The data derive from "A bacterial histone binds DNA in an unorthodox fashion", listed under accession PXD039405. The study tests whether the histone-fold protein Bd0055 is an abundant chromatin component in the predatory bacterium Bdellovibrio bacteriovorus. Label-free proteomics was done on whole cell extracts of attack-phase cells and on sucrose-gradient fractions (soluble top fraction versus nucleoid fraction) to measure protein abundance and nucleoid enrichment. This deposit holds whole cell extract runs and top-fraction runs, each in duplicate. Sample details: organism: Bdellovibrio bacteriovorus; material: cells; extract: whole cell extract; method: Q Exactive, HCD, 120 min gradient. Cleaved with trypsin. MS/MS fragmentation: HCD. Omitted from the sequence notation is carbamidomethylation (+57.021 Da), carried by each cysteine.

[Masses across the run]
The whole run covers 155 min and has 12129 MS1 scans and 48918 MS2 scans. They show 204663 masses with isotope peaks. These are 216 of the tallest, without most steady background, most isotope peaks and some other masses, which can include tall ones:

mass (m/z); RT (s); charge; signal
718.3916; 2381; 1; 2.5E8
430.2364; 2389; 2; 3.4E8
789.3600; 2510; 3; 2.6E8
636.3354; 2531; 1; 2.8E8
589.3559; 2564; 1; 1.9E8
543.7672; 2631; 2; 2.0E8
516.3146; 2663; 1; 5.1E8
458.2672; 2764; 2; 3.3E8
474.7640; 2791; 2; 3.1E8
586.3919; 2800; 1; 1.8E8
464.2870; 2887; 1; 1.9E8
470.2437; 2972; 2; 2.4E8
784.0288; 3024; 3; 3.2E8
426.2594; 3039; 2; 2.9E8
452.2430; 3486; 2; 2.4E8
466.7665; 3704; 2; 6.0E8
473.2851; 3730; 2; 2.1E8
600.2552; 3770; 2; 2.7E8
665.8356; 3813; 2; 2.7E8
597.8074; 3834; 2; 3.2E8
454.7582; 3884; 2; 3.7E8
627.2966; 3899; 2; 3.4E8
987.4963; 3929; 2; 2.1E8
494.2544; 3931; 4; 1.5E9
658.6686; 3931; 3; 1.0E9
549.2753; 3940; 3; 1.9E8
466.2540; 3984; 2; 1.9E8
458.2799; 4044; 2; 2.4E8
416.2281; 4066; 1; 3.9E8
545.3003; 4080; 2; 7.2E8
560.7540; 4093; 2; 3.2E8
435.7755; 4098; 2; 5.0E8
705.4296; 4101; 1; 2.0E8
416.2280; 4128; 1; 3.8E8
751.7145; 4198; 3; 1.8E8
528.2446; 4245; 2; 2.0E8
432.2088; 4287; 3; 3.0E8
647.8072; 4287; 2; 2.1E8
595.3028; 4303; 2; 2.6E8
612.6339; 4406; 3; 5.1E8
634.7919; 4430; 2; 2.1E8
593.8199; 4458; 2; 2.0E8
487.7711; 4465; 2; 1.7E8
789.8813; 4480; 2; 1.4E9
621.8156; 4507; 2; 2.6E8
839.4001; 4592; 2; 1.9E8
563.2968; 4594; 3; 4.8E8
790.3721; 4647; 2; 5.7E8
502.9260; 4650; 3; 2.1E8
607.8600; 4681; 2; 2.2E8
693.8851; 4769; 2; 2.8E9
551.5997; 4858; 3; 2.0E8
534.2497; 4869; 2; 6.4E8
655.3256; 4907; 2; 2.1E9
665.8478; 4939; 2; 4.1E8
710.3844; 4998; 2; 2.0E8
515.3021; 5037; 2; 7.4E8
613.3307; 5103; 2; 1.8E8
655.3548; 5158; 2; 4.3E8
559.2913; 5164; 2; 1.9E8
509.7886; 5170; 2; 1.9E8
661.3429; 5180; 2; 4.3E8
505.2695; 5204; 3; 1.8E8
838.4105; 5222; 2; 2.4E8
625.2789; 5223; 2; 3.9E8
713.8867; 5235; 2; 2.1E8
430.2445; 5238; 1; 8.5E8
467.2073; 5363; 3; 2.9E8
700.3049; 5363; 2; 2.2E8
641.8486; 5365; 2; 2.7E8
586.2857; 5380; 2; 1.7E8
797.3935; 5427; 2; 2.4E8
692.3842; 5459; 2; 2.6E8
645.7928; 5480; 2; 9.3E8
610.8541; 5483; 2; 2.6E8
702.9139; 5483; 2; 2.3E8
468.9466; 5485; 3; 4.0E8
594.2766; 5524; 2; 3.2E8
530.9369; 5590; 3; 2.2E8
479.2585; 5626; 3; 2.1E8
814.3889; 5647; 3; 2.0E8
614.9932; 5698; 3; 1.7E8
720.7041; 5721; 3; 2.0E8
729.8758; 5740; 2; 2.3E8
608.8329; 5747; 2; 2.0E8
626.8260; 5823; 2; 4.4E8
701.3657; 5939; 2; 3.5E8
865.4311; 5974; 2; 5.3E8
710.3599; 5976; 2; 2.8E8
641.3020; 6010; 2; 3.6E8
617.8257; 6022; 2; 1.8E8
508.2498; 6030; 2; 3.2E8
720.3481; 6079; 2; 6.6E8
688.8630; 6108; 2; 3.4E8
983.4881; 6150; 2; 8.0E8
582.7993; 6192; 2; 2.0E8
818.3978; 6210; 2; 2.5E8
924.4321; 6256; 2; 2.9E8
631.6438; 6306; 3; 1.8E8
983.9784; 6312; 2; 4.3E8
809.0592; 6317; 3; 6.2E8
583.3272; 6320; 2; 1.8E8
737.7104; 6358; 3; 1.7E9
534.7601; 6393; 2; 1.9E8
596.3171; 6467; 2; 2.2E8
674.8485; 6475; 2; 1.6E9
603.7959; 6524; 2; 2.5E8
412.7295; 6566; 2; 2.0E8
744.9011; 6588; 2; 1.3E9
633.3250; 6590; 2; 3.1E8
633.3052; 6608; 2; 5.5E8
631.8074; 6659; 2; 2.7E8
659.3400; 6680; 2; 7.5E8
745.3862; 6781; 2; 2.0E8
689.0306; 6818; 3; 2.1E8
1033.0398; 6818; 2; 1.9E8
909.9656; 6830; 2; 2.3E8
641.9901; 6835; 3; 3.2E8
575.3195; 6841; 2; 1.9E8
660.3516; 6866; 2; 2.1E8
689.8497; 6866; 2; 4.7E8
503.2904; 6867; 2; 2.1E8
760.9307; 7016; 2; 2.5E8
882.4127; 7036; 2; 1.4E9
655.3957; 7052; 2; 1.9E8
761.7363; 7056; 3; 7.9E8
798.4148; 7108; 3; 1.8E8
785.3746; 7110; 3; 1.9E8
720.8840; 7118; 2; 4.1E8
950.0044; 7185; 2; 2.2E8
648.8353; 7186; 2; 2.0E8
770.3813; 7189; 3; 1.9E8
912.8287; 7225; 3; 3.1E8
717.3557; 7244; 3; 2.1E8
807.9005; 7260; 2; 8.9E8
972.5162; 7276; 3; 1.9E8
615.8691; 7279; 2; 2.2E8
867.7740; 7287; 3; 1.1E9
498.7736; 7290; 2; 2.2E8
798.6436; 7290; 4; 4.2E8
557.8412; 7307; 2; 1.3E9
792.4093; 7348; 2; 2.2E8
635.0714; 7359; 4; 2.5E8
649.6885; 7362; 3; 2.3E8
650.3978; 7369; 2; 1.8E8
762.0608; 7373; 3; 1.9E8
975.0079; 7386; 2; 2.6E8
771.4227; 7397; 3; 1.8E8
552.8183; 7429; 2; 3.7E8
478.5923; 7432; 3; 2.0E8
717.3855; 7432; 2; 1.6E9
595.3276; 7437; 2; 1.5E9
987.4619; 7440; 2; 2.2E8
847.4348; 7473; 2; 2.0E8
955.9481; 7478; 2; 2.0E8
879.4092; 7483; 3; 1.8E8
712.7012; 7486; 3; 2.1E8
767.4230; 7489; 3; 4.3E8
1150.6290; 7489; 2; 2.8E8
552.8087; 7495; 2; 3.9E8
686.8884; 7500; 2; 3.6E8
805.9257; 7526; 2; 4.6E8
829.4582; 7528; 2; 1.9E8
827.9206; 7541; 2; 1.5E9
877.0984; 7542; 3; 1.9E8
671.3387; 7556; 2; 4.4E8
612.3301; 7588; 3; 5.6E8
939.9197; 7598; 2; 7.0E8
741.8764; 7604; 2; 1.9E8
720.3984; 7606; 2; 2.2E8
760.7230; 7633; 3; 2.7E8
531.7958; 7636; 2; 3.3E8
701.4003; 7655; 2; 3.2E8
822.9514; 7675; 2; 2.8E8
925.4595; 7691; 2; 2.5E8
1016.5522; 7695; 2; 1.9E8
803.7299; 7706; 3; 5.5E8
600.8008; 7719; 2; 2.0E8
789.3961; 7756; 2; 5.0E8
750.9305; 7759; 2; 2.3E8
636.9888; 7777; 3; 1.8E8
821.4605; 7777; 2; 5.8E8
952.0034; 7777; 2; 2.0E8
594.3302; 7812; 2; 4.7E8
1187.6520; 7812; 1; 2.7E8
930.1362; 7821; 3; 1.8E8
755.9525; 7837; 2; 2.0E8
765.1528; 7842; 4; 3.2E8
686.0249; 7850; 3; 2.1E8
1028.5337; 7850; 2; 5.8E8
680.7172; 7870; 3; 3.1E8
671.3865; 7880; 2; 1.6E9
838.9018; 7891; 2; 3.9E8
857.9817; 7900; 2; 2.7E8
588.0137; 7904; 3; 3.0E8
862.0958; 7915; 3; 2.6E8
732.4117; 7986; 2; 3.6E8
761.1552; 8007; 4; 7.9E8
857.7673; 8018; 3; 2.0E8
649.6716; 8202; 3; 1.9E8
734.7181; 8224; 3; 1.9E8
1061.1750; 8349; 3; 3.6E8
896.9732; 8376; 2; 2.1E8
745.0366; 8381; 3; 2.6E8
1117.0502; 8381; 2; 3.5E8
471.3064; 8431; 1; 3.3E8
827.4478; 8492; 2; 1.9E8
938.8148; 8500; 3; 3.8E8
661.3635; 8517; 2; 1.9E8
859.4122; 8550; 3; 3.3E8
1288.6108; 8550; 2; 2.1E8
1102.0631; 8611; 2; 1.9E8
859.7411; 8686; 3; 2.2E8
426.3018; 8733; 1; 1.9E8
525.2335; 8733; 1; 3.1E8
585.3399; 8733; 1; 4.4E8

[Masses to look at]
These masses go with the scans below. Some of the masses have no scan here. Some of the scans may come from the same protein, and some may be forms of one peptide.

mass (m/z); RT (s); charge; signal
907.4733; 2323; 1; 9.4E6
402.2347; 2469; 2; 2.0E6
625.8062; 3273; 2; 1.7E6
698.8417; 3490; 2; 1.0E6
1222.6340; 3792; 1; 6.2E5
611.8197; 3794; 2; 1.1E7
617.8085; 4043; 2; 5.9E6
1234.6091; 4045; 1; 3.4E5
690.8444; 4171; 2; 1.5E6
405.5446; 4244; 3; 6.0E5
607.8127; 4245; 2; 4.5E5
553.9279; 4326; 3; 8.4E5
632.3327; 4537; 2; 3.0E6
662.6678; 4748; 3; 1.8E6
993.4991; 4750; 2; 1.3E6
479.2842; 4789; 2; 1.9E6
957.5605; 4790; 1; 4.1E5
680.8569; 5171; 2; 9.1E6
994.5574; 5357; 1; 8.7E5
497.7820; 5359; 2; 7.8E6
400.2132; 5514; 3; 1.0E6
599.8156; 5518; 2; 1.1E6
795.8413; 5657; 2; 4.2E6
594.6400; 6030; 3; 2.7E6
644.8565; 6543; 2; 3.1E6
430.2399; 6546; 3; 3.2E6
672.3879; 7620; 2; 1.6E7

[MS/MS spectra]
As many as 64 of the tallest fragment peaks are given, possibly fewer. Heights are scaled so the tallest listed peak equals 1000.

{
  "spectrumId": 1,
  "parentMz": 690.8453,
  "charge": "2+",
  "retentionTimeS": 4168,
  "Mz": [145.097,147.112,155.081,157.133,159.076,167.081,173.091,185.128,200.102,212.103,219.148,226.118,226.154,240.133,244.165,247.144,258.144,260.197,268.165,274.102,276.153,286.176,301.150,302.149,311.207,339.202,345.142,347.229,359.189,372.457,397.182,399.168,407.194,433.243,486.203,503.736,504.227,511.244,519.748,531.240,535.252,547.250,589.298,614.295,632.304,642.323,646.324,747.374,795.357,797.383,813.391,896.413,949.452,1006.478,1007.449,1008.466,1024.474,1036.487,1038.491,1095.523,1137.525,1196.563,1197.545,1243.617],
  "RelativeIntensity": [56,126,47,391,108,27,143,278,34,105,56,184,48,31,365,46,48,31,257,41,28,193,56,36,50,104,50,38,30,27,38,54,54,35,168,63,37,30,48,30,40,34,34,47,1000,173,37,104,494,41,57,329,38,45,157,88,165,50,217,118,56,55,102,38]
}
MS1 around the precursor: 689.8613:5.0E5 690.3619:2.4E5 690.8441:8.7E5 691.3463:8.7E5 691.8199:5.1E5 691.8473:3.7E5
Assigned peaks:
147.11: y1 +K
276.15: y2 +E
407.19: y3 +M
535.25: y5 +GA
632.30: y6 +P
896.41: y8 +TY
1024.47: y9 +Q
1196.56: y11 +TA
185.13: b2 +AL
286.18: b3 +T
258.14: y2-H2O
614.30: y6-H2O
1007.45: y9-NH3
503.74: y9-H2O^2
504.23: y9-NH3^2
646.32: y12-H2O^2
268.17: b3-H2O
339.20: b4-H2O
157.13: a2
145.10: internal-TA-CO
155.08: internal-PG
173.09: internal-TA
200.10: internal-AQ
226.12: internal-PGA
301.15: internal-TAQ
486.20: internal-PGAME
Best candidate: ALTAQTYPGAMEK (prob. 99%)

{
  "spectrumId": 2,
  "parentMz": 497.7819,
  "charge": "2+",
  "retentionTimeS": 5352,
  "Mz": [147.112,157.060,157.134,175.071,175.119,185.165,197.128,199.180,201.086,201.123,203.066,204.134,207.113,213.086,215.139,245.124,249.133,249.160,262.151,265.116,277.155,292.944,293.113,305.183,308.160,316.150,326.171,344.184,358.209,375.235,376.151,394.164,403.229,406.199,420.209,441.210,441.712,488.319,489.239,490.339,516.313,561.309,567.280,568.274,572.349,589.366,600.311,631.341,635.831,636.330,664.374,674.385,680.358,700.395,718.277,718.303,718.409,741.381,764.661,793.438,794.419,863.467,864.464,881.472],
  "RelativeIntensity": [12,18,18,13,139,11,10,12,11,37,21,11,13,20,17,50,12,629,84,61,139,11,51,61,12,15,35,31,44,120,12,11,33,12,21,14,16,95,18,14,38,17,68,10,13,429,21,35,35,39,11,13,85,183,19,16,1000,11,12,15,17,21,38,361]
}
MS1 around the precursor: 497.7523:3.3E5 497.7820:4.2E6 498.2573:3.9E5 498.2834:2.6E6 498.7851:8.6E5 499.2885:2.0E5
Assigned peaks:
175.12: y1 +R
262.15: y2 +S
375.24: y3 +L
488.32: y4 +L
589.37: y5 +T
718.41: y6 +E
881.47: y7 +Y
277.16: b2 +LY
406.20: b3 +E
245.12: y2-NH3
358.21: y3-NH3
700.40: y6-H2O
863.47: y7-H2O
489.24: b4-H2O
249.16: a2
197.13: internal-TL-H2O
201.12: internal-LS
215.14: internal-TL
265.12: internal-YE-CO
293.11: internal-YE
326.17: internal-ETL-H2O
344.18: internal-ETL
376.15: internal-YET-H2O
394.16: internal-YET
Best candidate: LYETLLSR (prob. 99%)

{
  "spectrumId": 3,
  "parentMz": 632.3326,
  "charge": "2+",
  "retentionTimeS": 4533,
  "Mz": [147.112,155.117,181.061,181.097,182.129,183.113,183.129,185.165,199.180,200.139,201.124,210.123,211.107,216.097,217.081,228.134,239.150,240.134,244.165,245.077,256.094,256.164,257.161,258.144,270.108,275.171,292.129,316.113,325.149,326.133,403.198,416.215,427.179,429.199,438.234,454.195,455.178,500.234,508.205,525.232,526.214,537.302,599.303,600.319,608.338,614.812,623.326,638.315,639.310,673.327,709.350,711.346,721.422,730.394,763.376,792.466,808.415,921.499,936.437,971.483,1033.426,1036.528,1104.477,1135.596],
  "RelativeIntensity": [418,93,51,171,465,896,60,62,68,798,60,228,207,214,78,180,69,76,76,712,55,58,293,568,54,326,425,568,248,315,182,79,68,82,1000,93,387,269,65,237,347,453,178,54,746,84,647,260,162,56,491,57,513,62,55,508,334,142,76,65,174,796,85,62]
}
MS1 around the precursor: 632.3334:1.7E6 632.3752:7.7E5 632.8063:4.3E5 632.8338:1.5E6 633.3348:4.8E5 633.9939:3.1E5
Assigned peaks:
147.11: y1 +K
275.17: y2 +Q
438.23: y3 +Y
537.30: y4 +V
608.34: y5 +A
721.42: y6 +L
792.47: y7 +A
921.50: y8 +E
1036.53: y9 +D
1135.60: y10 +V
228.13: b2 +QV
257.16: y2-H2O
258.14: y2-NH3
210.12: b2-H2O
211.11: b2-NH3
325.15: b3-H2O
326.13: b3-NH3
454.20: b4-H2O
455.18: b4-NH3
525.23: b5-H2O
526.21: b5-NH3
638.32: b6-H2O
709.35: b7-H2O
808.42: b8-H2O
971.48: b9-H2O
200.14: a2
623.33: precursor-H2O^2
217.08: internal-DE-CO
245.08: internal-DE
256.16: internal-ALA
292.13: internal-YQ
316.11: internal-DEA
429.20: internal-DEAL
Best candidate: QVDEALAVYQK (prob. 99%)

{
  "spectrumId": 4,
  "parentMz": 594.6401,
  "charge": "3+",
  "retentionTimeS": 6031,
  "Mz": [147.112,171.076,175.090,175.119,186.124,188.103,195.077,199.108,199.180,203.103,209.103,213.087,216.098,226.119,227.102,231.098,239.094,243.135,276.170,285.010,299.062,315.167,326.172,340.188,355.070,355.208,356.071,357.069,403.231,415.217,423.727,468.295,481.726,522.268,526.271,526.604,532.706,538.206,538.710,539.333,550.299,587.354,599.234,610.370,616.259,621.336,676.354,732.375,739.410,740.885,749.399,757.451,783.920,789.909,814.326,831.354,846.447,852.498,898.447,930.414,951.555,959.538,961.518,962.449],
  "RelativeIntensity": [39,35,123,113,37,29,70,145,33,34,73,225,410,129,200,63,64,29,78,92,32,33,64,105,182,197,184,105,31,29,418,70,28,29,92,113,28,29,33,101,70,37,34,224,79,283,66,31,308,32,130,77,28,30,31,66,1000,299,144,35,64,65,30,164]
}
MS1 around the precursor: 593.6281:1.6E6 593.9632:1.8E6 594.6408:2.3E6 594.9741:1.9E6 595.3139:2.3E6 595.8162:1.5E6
Assigned peaks:
147.11: y1 +K
355.21: y3 +HA
468.30: y4 +I
539.33: y5 +A
610.37: y6 +A
739.41: y7 +E
852.50: y8 +L
951.56: y9 +V
783.92: y15^2
216.10: b2 +TN
315.17: b3 +V
831.35: b8
930.41: b9 +V
814.33: b8-NH3
188.10: a2
Best candidate: TNVN[Deamidated]GTENVLEAAIHAK (prob. 85%); alternatively TNVNGTEN[Deamidated]VLEAAIHAK (prob. 10%)

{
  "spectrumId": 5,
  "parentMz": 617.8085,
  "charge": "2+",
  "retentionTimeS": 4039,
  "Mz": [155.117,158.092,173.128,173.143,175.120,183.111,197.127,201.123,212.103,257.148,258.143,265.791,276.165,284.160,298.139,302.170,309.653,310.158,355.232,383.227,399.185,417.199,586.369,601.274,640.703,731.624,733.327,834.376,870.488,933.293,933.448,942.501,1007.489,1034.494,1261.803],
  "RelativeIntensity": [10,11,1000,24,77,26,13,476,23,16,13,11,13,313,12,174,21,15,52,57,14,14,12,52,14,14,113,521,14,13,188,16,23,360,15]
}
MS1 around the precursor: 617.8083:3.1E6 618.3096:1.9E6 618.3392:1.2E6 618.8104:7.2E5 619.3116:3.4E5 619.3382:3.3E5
Assigned peaks:
175.12: y1 +R
276.17: y2 +T
309.65: y5^2 +PNM
733.33: y6 +D
834.38: y7 +T
933.45: y8 +V
1034.49: y9 +T
201.12: b2 +SI
302.17: b3 +T
158.09: y1-NH3
601.27: y5-NH3
183.11: b2-H2O
284.16: b3-H2O
383.23: b4-H2O
173.13: a2
212.10: internal-PN
417.20: internal-TVTD
Best candidate: SITVTDPNMTR (prob. 99%)

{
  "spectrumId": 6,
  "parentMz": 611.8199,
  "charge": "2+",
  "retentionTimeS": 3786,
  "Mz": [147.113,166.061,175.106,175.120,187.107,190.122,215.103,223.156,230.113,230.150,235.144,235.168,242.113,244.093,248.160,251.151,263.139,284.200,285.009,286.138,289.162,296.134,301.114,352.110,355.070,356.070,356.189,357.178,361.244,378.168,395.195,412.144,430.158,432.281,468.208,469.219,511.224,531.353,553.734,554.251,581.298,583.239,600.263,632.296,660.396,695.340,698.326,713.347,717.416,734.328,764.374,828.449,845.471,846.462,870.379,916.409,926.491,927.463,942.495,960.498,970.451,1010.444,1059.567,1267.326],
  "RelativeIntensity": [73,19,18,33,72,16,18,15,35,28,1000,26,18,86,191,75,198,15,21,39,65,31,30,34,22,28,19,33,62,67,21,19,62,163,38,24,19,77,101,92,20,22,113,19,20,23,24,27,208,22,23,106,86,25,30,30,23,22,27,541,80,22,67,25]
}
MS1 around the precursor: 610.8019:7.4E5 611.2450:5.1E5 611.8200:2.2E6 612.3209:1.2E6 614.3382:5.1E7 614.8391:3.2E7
Assigned peaks:
147.11: y1 +K
248.16: y2 +T
361.24: y3 +I
432.28: y4 +A
531.35: y5 +V
660.40: y6 +E
717.42: y7 +G
845.47: y8 +Q
960.50: y9 +D
1059.57: y10 +V
263.14: b2 +YV
378.17: b3 +D
230.15: y2-H2O
828.45: y8-NH3
942.50: y9-H2O
235.14: a2
187.11: internal-VD-CO
215.10: internal-VD
244.09: internal-DQ
286.14: internal-GEV
301.11: internal-DQG
357.18: internal-GEVA
430.16: internal-DQGE
Best candidate: YVDQGEVAITK (prob. 99%)

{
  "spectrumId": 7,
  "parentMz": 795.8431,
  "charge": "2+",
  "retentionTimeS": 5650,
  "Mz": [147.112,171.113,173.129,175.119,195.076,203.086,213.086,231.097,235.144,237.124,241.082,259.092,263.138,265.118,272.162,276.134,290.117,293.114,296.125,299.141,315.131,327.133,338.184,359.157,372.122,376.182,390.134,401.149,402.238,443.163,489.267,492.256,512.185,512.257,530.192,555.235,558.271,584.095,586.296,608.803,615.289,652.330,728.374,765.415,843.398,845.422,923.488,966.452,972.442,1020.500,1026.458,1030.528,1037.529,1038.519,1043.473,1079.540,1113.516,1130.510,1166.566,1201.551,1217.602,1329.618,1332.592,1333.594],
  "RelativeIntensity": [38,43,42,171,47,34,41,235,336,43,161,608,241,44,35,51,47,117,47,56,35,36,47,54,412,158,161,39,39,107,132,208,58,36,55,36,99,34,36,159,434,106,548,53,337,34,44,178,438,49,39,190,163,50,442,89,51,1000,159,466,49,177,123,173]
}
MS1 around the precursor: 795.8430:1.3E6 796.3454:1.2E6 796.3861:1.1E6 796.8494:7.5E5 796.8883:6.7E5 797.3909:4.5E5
Assigned peaks:
175.12: y1 +R
338.18: y2 +Y
558.27: y4 +GY
615.29: y5 +G
728.37: y6 +L
843.40: y7 +D
972.44: y8 +E
1043.47: y9 +A
1130.51: y10 +S
1201.55: y11 +A
1332.59: y12 +M
259.09: b2 +EE
390.13: b3 +M
1026.46: y9-NH3
241.08: b2-H2O
372.12: b3-H2O
443.16: b4-H2O
530.19: b5-H2O
231.10: a2
171.11: internal-LG
203.09: internal-MA
290.12: internal-MAS
299.14: internal-YY-CO
327.13: internal-YY
359.16: internal-ASAE
1333.59: y12 13C
Best candidate: EEMASAEDLGGYYR (prob. 99%)

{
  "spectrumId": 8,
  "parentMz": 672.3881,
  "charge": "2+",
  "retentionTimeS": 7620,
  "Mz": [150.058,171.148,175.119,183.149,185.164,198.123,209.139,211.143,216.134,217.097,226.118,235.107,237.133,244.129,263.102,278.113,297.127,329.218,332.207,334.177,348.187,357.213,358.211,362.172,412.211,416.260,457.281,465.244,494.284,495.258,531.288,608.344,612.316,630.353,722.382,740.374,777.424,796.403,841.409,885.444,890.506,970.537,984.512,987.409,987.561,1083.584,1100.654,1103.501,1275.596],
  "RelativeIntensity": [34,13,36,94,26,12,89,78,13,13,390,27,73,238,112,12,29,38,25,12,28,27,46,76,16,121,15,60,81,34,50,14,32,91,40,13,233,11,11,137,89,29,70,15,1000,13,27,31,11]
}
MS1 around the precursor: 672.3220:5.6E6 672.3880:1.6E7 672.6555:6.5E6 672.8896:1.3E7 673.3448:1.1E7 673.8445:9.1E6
Assigned peaks:
175.12: y1 +R
416.26: y3 +QI
531.29: y4 +D
630.35: y5 +V
777.42: y6 +F
890.51: y7 +L
987.56: y8 +P
494.28: y8^2
1100.65: y9 +I
244.13: b3 +GSV
357.21: b4 +I
970.54: y8-NH3
226.12: b3-H2O
216.13: a3
329.22: a4
183.15: internal-IP-CO
211.14: internal-IP
358.21: internal-PLF
362.17: internal-FVD
457.28: internal-PLFV
Best candidate: GSVIPLFVDQIR (prob. 99%)

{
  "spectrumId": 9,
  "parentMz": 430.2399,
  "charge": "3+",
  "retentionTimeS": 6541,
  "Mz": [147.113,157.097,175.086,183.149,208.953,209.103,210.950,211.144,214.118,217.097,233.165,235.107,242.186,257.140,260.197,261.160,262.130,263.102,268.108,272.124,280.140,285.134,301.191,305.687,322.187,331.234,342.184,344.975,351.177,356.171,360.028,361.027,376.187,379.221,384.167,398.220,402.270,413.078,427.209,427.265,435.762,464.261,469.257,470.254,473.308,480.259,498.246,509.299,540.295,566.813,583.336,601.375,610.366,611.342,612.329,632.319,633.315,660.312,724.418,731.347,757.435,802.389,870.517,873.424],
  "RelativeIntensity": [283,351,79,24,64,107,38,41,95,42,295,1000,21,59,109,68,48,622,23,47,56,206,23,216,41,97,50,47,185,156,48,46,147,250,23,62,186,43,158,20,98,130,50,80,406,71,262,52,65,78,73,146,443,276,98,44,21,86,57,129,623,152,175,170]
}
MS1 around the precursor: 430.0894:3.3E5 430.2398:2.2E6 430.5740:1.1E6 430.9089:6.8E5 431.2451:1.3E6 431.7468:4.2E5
Assigned peaks:
147.11: y1 +K
260.20: y2 +L
331.23: y3 +A
402.27: y4 +A
473.31: y5 +A
610.37: y6 +H
305.69: y6^2
757.44: y7 +F
379.22: y7^2
870.52: y8 +I
435.76: y8^2
509.30: y9^2 +F
566.81: y10^2 +D
157.10: b2 +GV
272.12: b3 +D
242.19: y2-H2O
214.12: internal-AAA
280.14: internal-HAA
351.18: internal-HAAA
356.17: internal-FHA
376.19: internal-DFI
398.22: internal-IFH
427.21: internal-FHAA
469.26: internal-IFHA
Best candidate: GVDFIFHAAALK (prob. 99%)

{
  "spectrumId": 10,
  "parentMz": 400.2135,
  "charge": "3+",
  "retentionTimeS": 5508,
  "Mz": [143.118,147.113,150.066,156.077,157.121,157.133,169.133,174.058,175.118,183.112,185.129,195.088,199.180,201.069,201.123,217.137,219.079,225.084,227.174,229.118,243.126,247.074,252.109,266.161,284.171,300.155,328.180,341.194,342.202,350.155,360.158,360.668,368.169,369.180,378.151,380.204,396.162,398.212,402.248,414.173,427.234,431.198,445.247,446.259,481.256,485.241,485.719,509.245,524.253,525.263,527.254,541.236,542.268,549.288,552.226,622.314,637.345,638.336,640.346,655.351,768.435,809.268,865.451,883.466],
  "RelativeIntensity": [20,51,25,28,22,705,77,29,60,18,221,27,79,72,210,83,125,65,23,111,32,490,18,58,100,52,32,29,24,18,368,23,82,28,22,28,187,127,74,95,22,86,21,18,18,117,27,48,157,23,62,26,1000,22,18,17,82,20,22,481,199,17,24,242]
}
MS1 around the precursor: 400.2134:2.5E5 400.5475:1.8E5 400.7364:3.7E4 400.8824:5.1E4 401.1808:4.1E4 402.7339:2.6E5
Assigned peaks:
147.11: y1 +K
284.17: y2 +H
341.19: y3 +G
398.21: y4 +G
485.24: y5 +S
243.13: y5^2
542.27: y6 +G
655.35: y7 +L
328.18: y7^2
768.44: y8 +L
883.47: y9 +D
185.13: b2 +AL
431.20: b4 +MD
266.16: y2-H2O
380.20: y4-H2O
524.25: y6-H2O
637.35: y7-H2O
865.45: y9-H2O
157.13: a2
195.09: internal-GH
199.18: internal-LL-CO
201.12: internal-DL-CO
219.08: internal-MD-CO
227.17: internal-LL
229.12: internal-DL
247.07: internal-MD
252.11: internal-GGH
342.20: internal-DLL
360.16: internal-LMD
Best candidate: ALMDLLGSGGHK (prob. 99%)

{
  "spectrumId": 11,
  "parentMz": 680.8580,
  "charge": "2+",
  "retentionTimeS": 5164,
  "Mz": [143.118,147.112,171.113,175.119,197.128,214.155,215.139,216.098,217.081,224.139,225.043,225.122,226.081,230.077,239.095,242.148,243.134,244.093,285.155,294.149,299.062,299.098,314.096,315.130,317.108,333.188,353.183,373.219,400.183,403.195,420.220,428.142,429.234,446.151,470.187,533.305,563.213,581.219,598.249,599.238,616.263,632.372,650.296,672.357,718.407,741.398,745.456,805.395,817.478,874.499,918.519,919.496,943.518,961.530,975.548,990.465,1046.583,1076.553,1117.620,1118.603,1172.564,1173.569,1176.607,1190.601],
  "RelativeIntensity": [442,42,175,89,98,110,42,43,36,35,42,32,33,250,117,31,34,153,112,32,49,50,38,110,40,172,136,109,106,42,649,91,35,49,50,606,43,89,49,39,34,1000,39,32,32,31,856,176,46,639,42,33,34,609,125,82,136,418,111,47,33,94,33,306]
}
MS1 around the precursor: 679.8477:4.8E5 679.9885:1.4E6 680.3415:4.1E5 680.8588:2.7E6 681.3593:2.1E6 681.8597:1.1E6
Assigned peaks:
175.12: y1 +R
333.19: y3 +GT
420.22: y4 +S
533.31: y5 +I
632.37: y6 +V
745.46: y7 +I
874.50: y8 +E
961.53: y9 +S
1076.55: y10 +D
1190.60: y11 +N
171.11: b2 +GL
285.16: b3 +N
400.18: b4 +D
403.20: y4-NH3
943.52: y9-H2O
1173.57: y11-NH3
470.19: b5-NH3
598.25: b6-H2O
143.12: a2
215.14: internal-EI-CO
217.08: internal-SE
225.12: internal-EI-H2O
230.08: internal-ND
243.13: internal-EI
299.10: internal-NDS-H2O
317.11: internal-NDS
429.23: internal-SEIV
446.15: internal-NDSE
Best candidate: GLNDSEIVISGTR (prob. 99%)

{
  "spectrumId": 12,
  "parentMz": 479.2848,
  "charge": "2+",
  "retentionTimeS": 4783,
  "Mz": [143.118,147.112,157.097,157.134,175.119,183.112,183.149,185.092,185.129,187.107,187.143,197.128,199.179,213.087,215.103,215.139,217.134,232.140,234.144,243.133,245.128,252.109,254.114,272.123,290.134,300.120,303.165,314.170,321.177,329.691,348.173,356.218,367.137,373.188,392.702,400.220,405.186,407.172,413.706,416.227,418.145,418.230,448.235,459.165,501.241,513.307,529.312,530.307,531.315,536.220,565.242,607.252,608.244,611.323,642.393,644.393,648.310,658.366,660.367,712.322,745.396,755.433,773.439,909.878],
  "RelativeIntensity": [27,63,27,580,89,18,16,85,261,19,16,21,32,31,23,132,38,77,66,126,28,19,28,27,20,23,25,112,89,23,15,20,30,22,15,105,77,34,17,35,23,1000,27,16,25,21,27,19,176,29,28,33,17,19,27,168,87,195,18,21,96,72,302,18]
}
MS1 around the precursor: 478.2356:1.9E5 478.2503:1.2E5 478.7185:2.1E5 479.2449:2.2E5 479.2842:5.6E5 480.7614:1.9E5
Assigned peaks:
147.11: y1 +K
234.14: y2 +S
321.18: y3 +S
418.23: y4 +P
531.32: y5 +I
644.39: y6 +I
773.44: y7 +E
185.13: b2 +AL
314.17: b3 +E
303.17: y3-H2O
400.22: y4-H2O
513.31: y5-H2O
755.43: y7-H2O
157.13: a2
157.10: internal-PS-CO
185.09: internal-PS
215.14: internal-LE-CO
243.13: internal-LE
254.11: internal-PSS-H2O
272.12: internal-PSS
356.22: internal-LEI
Best candidate: ALEIIPSSK (prob. 99%)

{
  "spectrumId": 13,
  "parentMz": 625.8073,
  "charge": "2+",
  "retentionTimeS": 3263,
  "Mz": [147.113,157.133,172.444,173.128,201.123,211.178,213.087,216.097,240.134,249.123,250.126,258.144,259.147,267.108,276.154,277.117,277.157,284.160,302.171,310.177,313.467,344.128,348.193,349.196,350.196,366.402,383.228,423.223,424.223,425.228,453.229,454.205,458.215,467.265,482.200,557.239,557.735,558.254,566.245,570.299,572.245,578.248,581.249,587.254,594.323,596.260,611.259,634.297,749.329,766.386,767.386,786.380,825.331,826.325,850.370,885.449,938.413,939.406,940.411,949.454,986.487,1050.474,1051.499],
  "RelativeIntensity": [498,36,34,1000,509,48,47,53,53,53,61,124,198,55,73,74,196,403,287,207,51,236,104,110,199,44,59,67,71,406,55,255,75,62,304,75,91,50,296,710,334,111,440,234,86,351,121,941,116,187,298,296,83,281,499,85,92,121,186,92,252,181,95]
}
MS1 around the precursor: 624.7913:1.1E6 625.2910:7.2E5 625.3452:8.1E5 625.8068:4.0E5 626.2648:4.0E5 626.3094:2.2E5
Compared with scan 5, this peptide measures about 16.00 Da heavier. Recurring here: that scan's b2 and b3. Moved by the same mass: that scan's y6 to 749.33, y7 to 850.37.
Assigned peaks:
634.30: y5
749.33: y6 +D
850.37: y7 +T
201.12: b2 +SI
302.17: b3 +T
570.30: y5-CH4SO
986.49: y9-CH4SO
284.16: b3-H2O
383.23: b4-H2O
173.13: a2
Best candidate: SITVTDPNM[Oxidation]TR (prob. 99%)

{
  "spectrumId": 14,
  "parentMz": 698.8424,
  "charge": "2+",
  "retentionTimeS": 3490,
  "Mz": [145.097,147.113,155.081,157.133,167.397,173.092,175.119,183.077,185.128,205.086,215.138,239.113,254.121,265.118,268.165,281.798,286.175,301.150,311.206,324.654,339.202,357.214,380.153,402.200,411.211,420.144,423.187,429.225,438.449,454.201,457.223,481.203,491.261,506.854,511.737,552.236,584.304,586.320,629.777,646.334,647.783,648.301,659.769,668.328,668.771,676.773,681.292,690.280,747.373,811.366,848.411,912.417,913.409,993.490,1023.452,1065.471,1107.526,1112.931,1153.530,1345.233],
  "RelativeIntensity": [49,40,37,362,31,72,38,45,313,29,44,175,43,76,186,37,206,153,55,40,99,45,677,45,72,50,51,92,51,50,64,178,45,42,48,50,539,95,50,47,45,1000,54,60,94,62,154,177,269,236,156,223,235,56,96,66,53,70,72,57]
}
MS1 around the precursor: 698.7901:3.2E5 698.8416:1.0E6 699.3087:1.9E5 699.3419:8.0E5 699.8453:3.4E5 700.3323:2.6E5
Against scan 1, the neutral mass is about 15.99 Da heavier. Shared peaks include scan 1's b2, b3 and y1. Moved by the same mass: scan 1's y3 to 423.19, y6 to 648.30, y8 to 912.42.
Assigned peaks:
147.11: y1 +K
423.19: y3 +M[Oxidation]E
648.30: y6 +PGA
324.65: y6^2
811.37: y7 +Y
912.42: y8 +T
185.13: b2 +AL
286.18: b3 +T
357.21: b4 +A
586.32: b6 +QT
584.30: y6-CH4SO
848.41: y8-CH4SO
1023.45: y9-NH3
511.74: y9-H2O^2
268.17: b3-H2O
339.20: b4-H2O
157.13: a2
301.15: internal-TAQ
402.20: internal-TAQT
Best candidate: ALTAQTYPGAM[Oxidation]EK (prob. 99%)

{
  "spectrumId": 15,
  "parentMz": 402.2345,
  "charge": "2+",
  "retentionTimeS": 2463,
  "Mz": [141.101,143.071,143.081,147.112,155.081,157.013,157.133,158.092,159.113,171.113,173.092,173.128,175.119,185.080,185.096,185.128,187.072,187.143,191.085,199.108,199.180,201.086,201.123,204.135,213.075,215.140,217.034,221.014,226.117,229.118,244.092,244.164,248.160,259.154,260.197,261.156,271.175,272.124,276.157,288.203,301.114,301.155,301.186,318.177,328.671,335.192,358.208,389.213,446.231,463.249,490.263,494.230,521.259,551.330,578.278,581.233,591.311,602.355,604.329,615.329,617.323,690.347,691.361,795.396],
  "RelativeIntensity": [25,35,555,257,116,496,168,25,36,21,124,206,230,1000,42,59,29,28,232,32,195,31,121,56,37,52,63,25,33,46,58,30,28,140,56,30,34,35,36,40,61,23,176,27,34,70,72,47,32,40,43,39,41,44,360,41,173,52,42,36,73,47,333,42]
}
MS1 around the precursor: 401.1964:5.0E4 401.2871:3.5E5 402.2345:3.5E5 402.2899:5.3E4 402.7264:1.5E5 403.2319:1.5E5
Assigned peaks: nothing assigned
Best candidate: no reliable match

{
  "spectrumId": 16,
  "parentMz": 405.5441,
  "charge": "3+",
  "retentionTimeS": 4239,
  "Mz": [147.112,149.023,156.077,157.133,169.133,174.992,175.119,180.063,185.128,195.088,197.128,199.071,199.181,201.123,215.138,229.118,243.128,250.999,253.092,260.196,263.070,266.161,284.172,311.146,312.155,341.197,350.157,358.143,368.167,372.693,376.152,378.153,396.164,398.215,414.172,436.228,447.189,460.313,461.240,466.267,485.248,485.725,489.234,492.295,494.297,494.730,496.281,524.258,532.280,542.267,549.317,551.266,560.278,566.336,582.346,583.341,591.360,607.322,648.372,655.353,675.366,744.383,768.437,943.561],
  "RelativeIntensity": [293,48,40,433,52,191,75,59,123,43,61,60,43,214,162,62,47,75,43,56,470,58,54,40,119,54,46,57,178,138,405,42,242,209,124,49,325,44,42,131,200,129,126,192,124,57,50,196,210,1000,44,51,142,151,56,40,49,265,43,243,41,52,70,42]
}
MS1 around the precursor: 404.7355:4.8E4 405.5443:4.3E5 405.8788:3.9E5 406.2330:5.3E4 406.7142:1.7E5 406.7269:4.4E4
Against scan 10, the neutral mass is about 15.99 Da heavier. Shared peaks include that scan's y2, y3, y4, y5, y5^2, y6, y7 and y8. Shifted by that mass: scan 10's b4 to 447.19.
Assigned peaks:
147.11: y1 +K
284.17: y2 +H
341.20: y3 +G
398.22: y4 +G
485.25: y5 +S
243.13: y5^2
542.27: y6 +G
655.35: y7 +L
768.44: y8 +L
185.13: b2 +AL
447.19: b4 +M[Oxidation]D
560.28: b5 +L
266.16: y2-H2O
524.26: y6-H2O
157.13: a2
532.28: a5
376.15: internal-LM[Oxidation]D
489.23: internal-LM[Oxidation]DL
Best candidate: ALM[Oxidation]DLLGSGGHK (prob. 99%)

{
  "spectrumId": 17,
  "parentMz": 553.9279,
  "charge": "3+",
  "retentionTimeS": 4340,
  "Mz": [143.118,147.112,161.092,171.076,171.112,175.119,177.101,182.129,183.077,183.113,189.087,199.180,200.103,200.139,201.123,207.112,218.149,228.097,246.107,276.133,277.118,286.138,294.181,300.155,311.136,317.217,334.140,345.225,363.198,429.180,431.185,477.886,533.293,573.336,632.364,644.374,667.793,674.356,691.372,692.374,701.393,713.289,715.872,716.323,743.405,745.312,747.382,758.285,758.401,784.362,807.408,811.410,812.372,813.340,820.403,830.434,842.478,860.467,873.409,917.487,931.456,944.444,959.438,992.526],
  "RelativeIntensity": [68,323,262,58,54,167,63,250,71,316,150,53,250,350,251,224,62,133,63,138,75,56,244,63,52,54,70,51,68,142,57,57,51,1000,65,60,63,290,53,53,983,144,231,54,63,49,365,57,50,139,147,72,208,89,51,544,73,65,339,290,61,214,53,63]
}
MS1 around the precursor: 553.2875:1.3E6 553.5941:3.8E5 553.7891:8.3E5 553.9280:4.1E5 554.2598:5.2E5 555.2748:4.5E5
Assigned peaks:
147.11: y1 +K
317.22: y3 +AV
674.36: y6 +PME
811.41: y7 +H
667.79: y11^2
716.32: y12^2 +P
477.89: y12^3
200.14: a2
Best candidate: QVPSCEFHPMEAVK with an M+1 precursor (prob. 70%)

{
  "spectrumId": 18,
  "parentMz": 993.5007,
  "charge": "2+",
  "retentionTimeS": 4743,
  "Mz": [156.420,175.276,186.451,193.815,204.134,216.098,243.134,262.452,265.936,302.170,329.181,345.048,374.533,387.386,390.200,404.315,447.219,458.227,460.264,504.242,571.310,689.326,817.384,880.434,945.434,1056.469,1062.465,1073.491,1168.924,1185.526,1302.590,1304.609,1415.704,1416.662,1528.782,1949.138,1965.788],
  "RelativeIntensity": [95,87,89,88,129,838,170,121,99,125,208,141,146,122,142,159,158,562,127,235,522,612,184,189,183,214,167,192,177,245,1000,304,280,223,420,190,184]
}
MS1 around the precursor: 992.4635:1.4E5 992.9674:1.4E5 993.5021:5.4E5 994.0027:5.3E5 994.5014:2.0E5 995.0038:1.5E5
Assigned peaks:
204.13: y2 +GK
390.20: y4 +GE
447.22: y5 +G
504.24: y6 +G
689.33: y8 +GQ
817.38: y9 +Q
945.43: y10 +Q
1073.49: y11 +Q
1302.59: y13 +TQ
1415.70: y14 +L
1528.78: y15 +L
216.10: b2 +TN
329.18: b3 +I
458.23: b4 +E
571.31: b5 +L
1056.47: y11-NH3
243.13: internal-IE
Best candidate: TNIELLTQQQQGQGGGEGK (prob. 99%)

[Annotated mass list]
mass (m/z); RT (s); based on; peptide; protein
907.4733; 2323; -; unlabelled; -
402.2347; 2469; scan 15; unlabelled; -
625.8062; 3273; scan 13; SITVTDPNM[Oxidation]TR; capE
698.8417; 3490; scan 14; ALTAQTYPGAM[Oxidation]EK; Uncharacterized protein (Q6MJI5)
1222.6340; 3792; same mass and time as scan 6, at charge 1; YVDQGEVAITK; capE
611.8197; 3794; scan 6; YVDQGEVAITK; capE
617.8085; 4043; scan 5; SITVTDPNMTR; capE
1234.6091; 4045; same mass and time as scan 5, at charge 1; SITVTDPNMTR; capE
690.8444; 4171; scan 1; ALTAQTYPGAMEK; Uncharacterized protein (Q6MJI5)
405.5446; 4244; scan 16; ALM[Oxidation]DLLGSGGHK; capE
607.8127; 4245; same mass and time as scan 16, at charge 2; ALM[Oxidation]DLLGSGGHK; capE
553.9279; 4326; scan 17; QVPSCEFHPMEAVK with an M+1 precursor (uncertain); capE, if the peptide is right
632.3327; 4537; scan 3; QVDEALAVYQK; Uncharacterized protein (Q6MJI5)
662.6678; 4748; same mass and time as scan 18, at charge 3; TNIELLTQQQQGQGGGEGK; Uncharacterized protein (Q6MJI5)
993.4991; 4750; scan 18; TNIELLTQQQQGQGGGEGK; Uncharacterized protein (Q6MJI5)
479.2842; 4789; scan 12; ALEIIPSSK; Uncharacterized protein (Q6MJI5)
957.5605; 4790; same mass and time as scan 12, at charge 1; ALEIIPSSK; Uncharacterized protein (Q6MJI5)
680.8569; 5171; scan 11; GLNDSEIVISGTR; capE
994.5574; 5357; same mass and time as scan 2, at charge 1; LYETLLSR; capE
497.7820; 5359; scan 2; LYETLLSR; capE
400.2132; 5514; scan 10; ALMDLLGSGGHK; capE
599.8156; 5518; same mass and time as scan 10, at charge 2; ALMDLLGSGGHK; capE
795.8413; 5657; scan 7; EEMASAEDLGGYYR; capE
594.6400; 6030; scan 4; TNVN[Deamidated]GTENVLEAAIHAK (site uncertain); capE
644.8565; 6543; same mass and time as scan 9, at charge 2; GVDFIFHAAALK; capE
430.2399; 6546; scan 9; GVDFIFHAAALK; capE
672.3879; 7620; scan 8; GSVIPLFVDQIR; capE

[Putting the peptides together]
- Scans 1, 3, 12, 14 and 18: 4 peptides of Uncharacterized protein (Bd2792, Q6MJI5). These scans cover residues 36-48, 115-134 and 138-156 of its 245 residues.
- Scans 2, 4, 5, 6, 7, 8, 9, 10, 11, 13 and 16: 9 peptides of UDP-glucose 4-epimerase (capE, Q6MME2). These scans cover residues 76-87, 102-118, 154-166, 175-186, 190-200, 240-251, 263-284 and 297-307 of its 347 residues. Scan 17 may belong here too.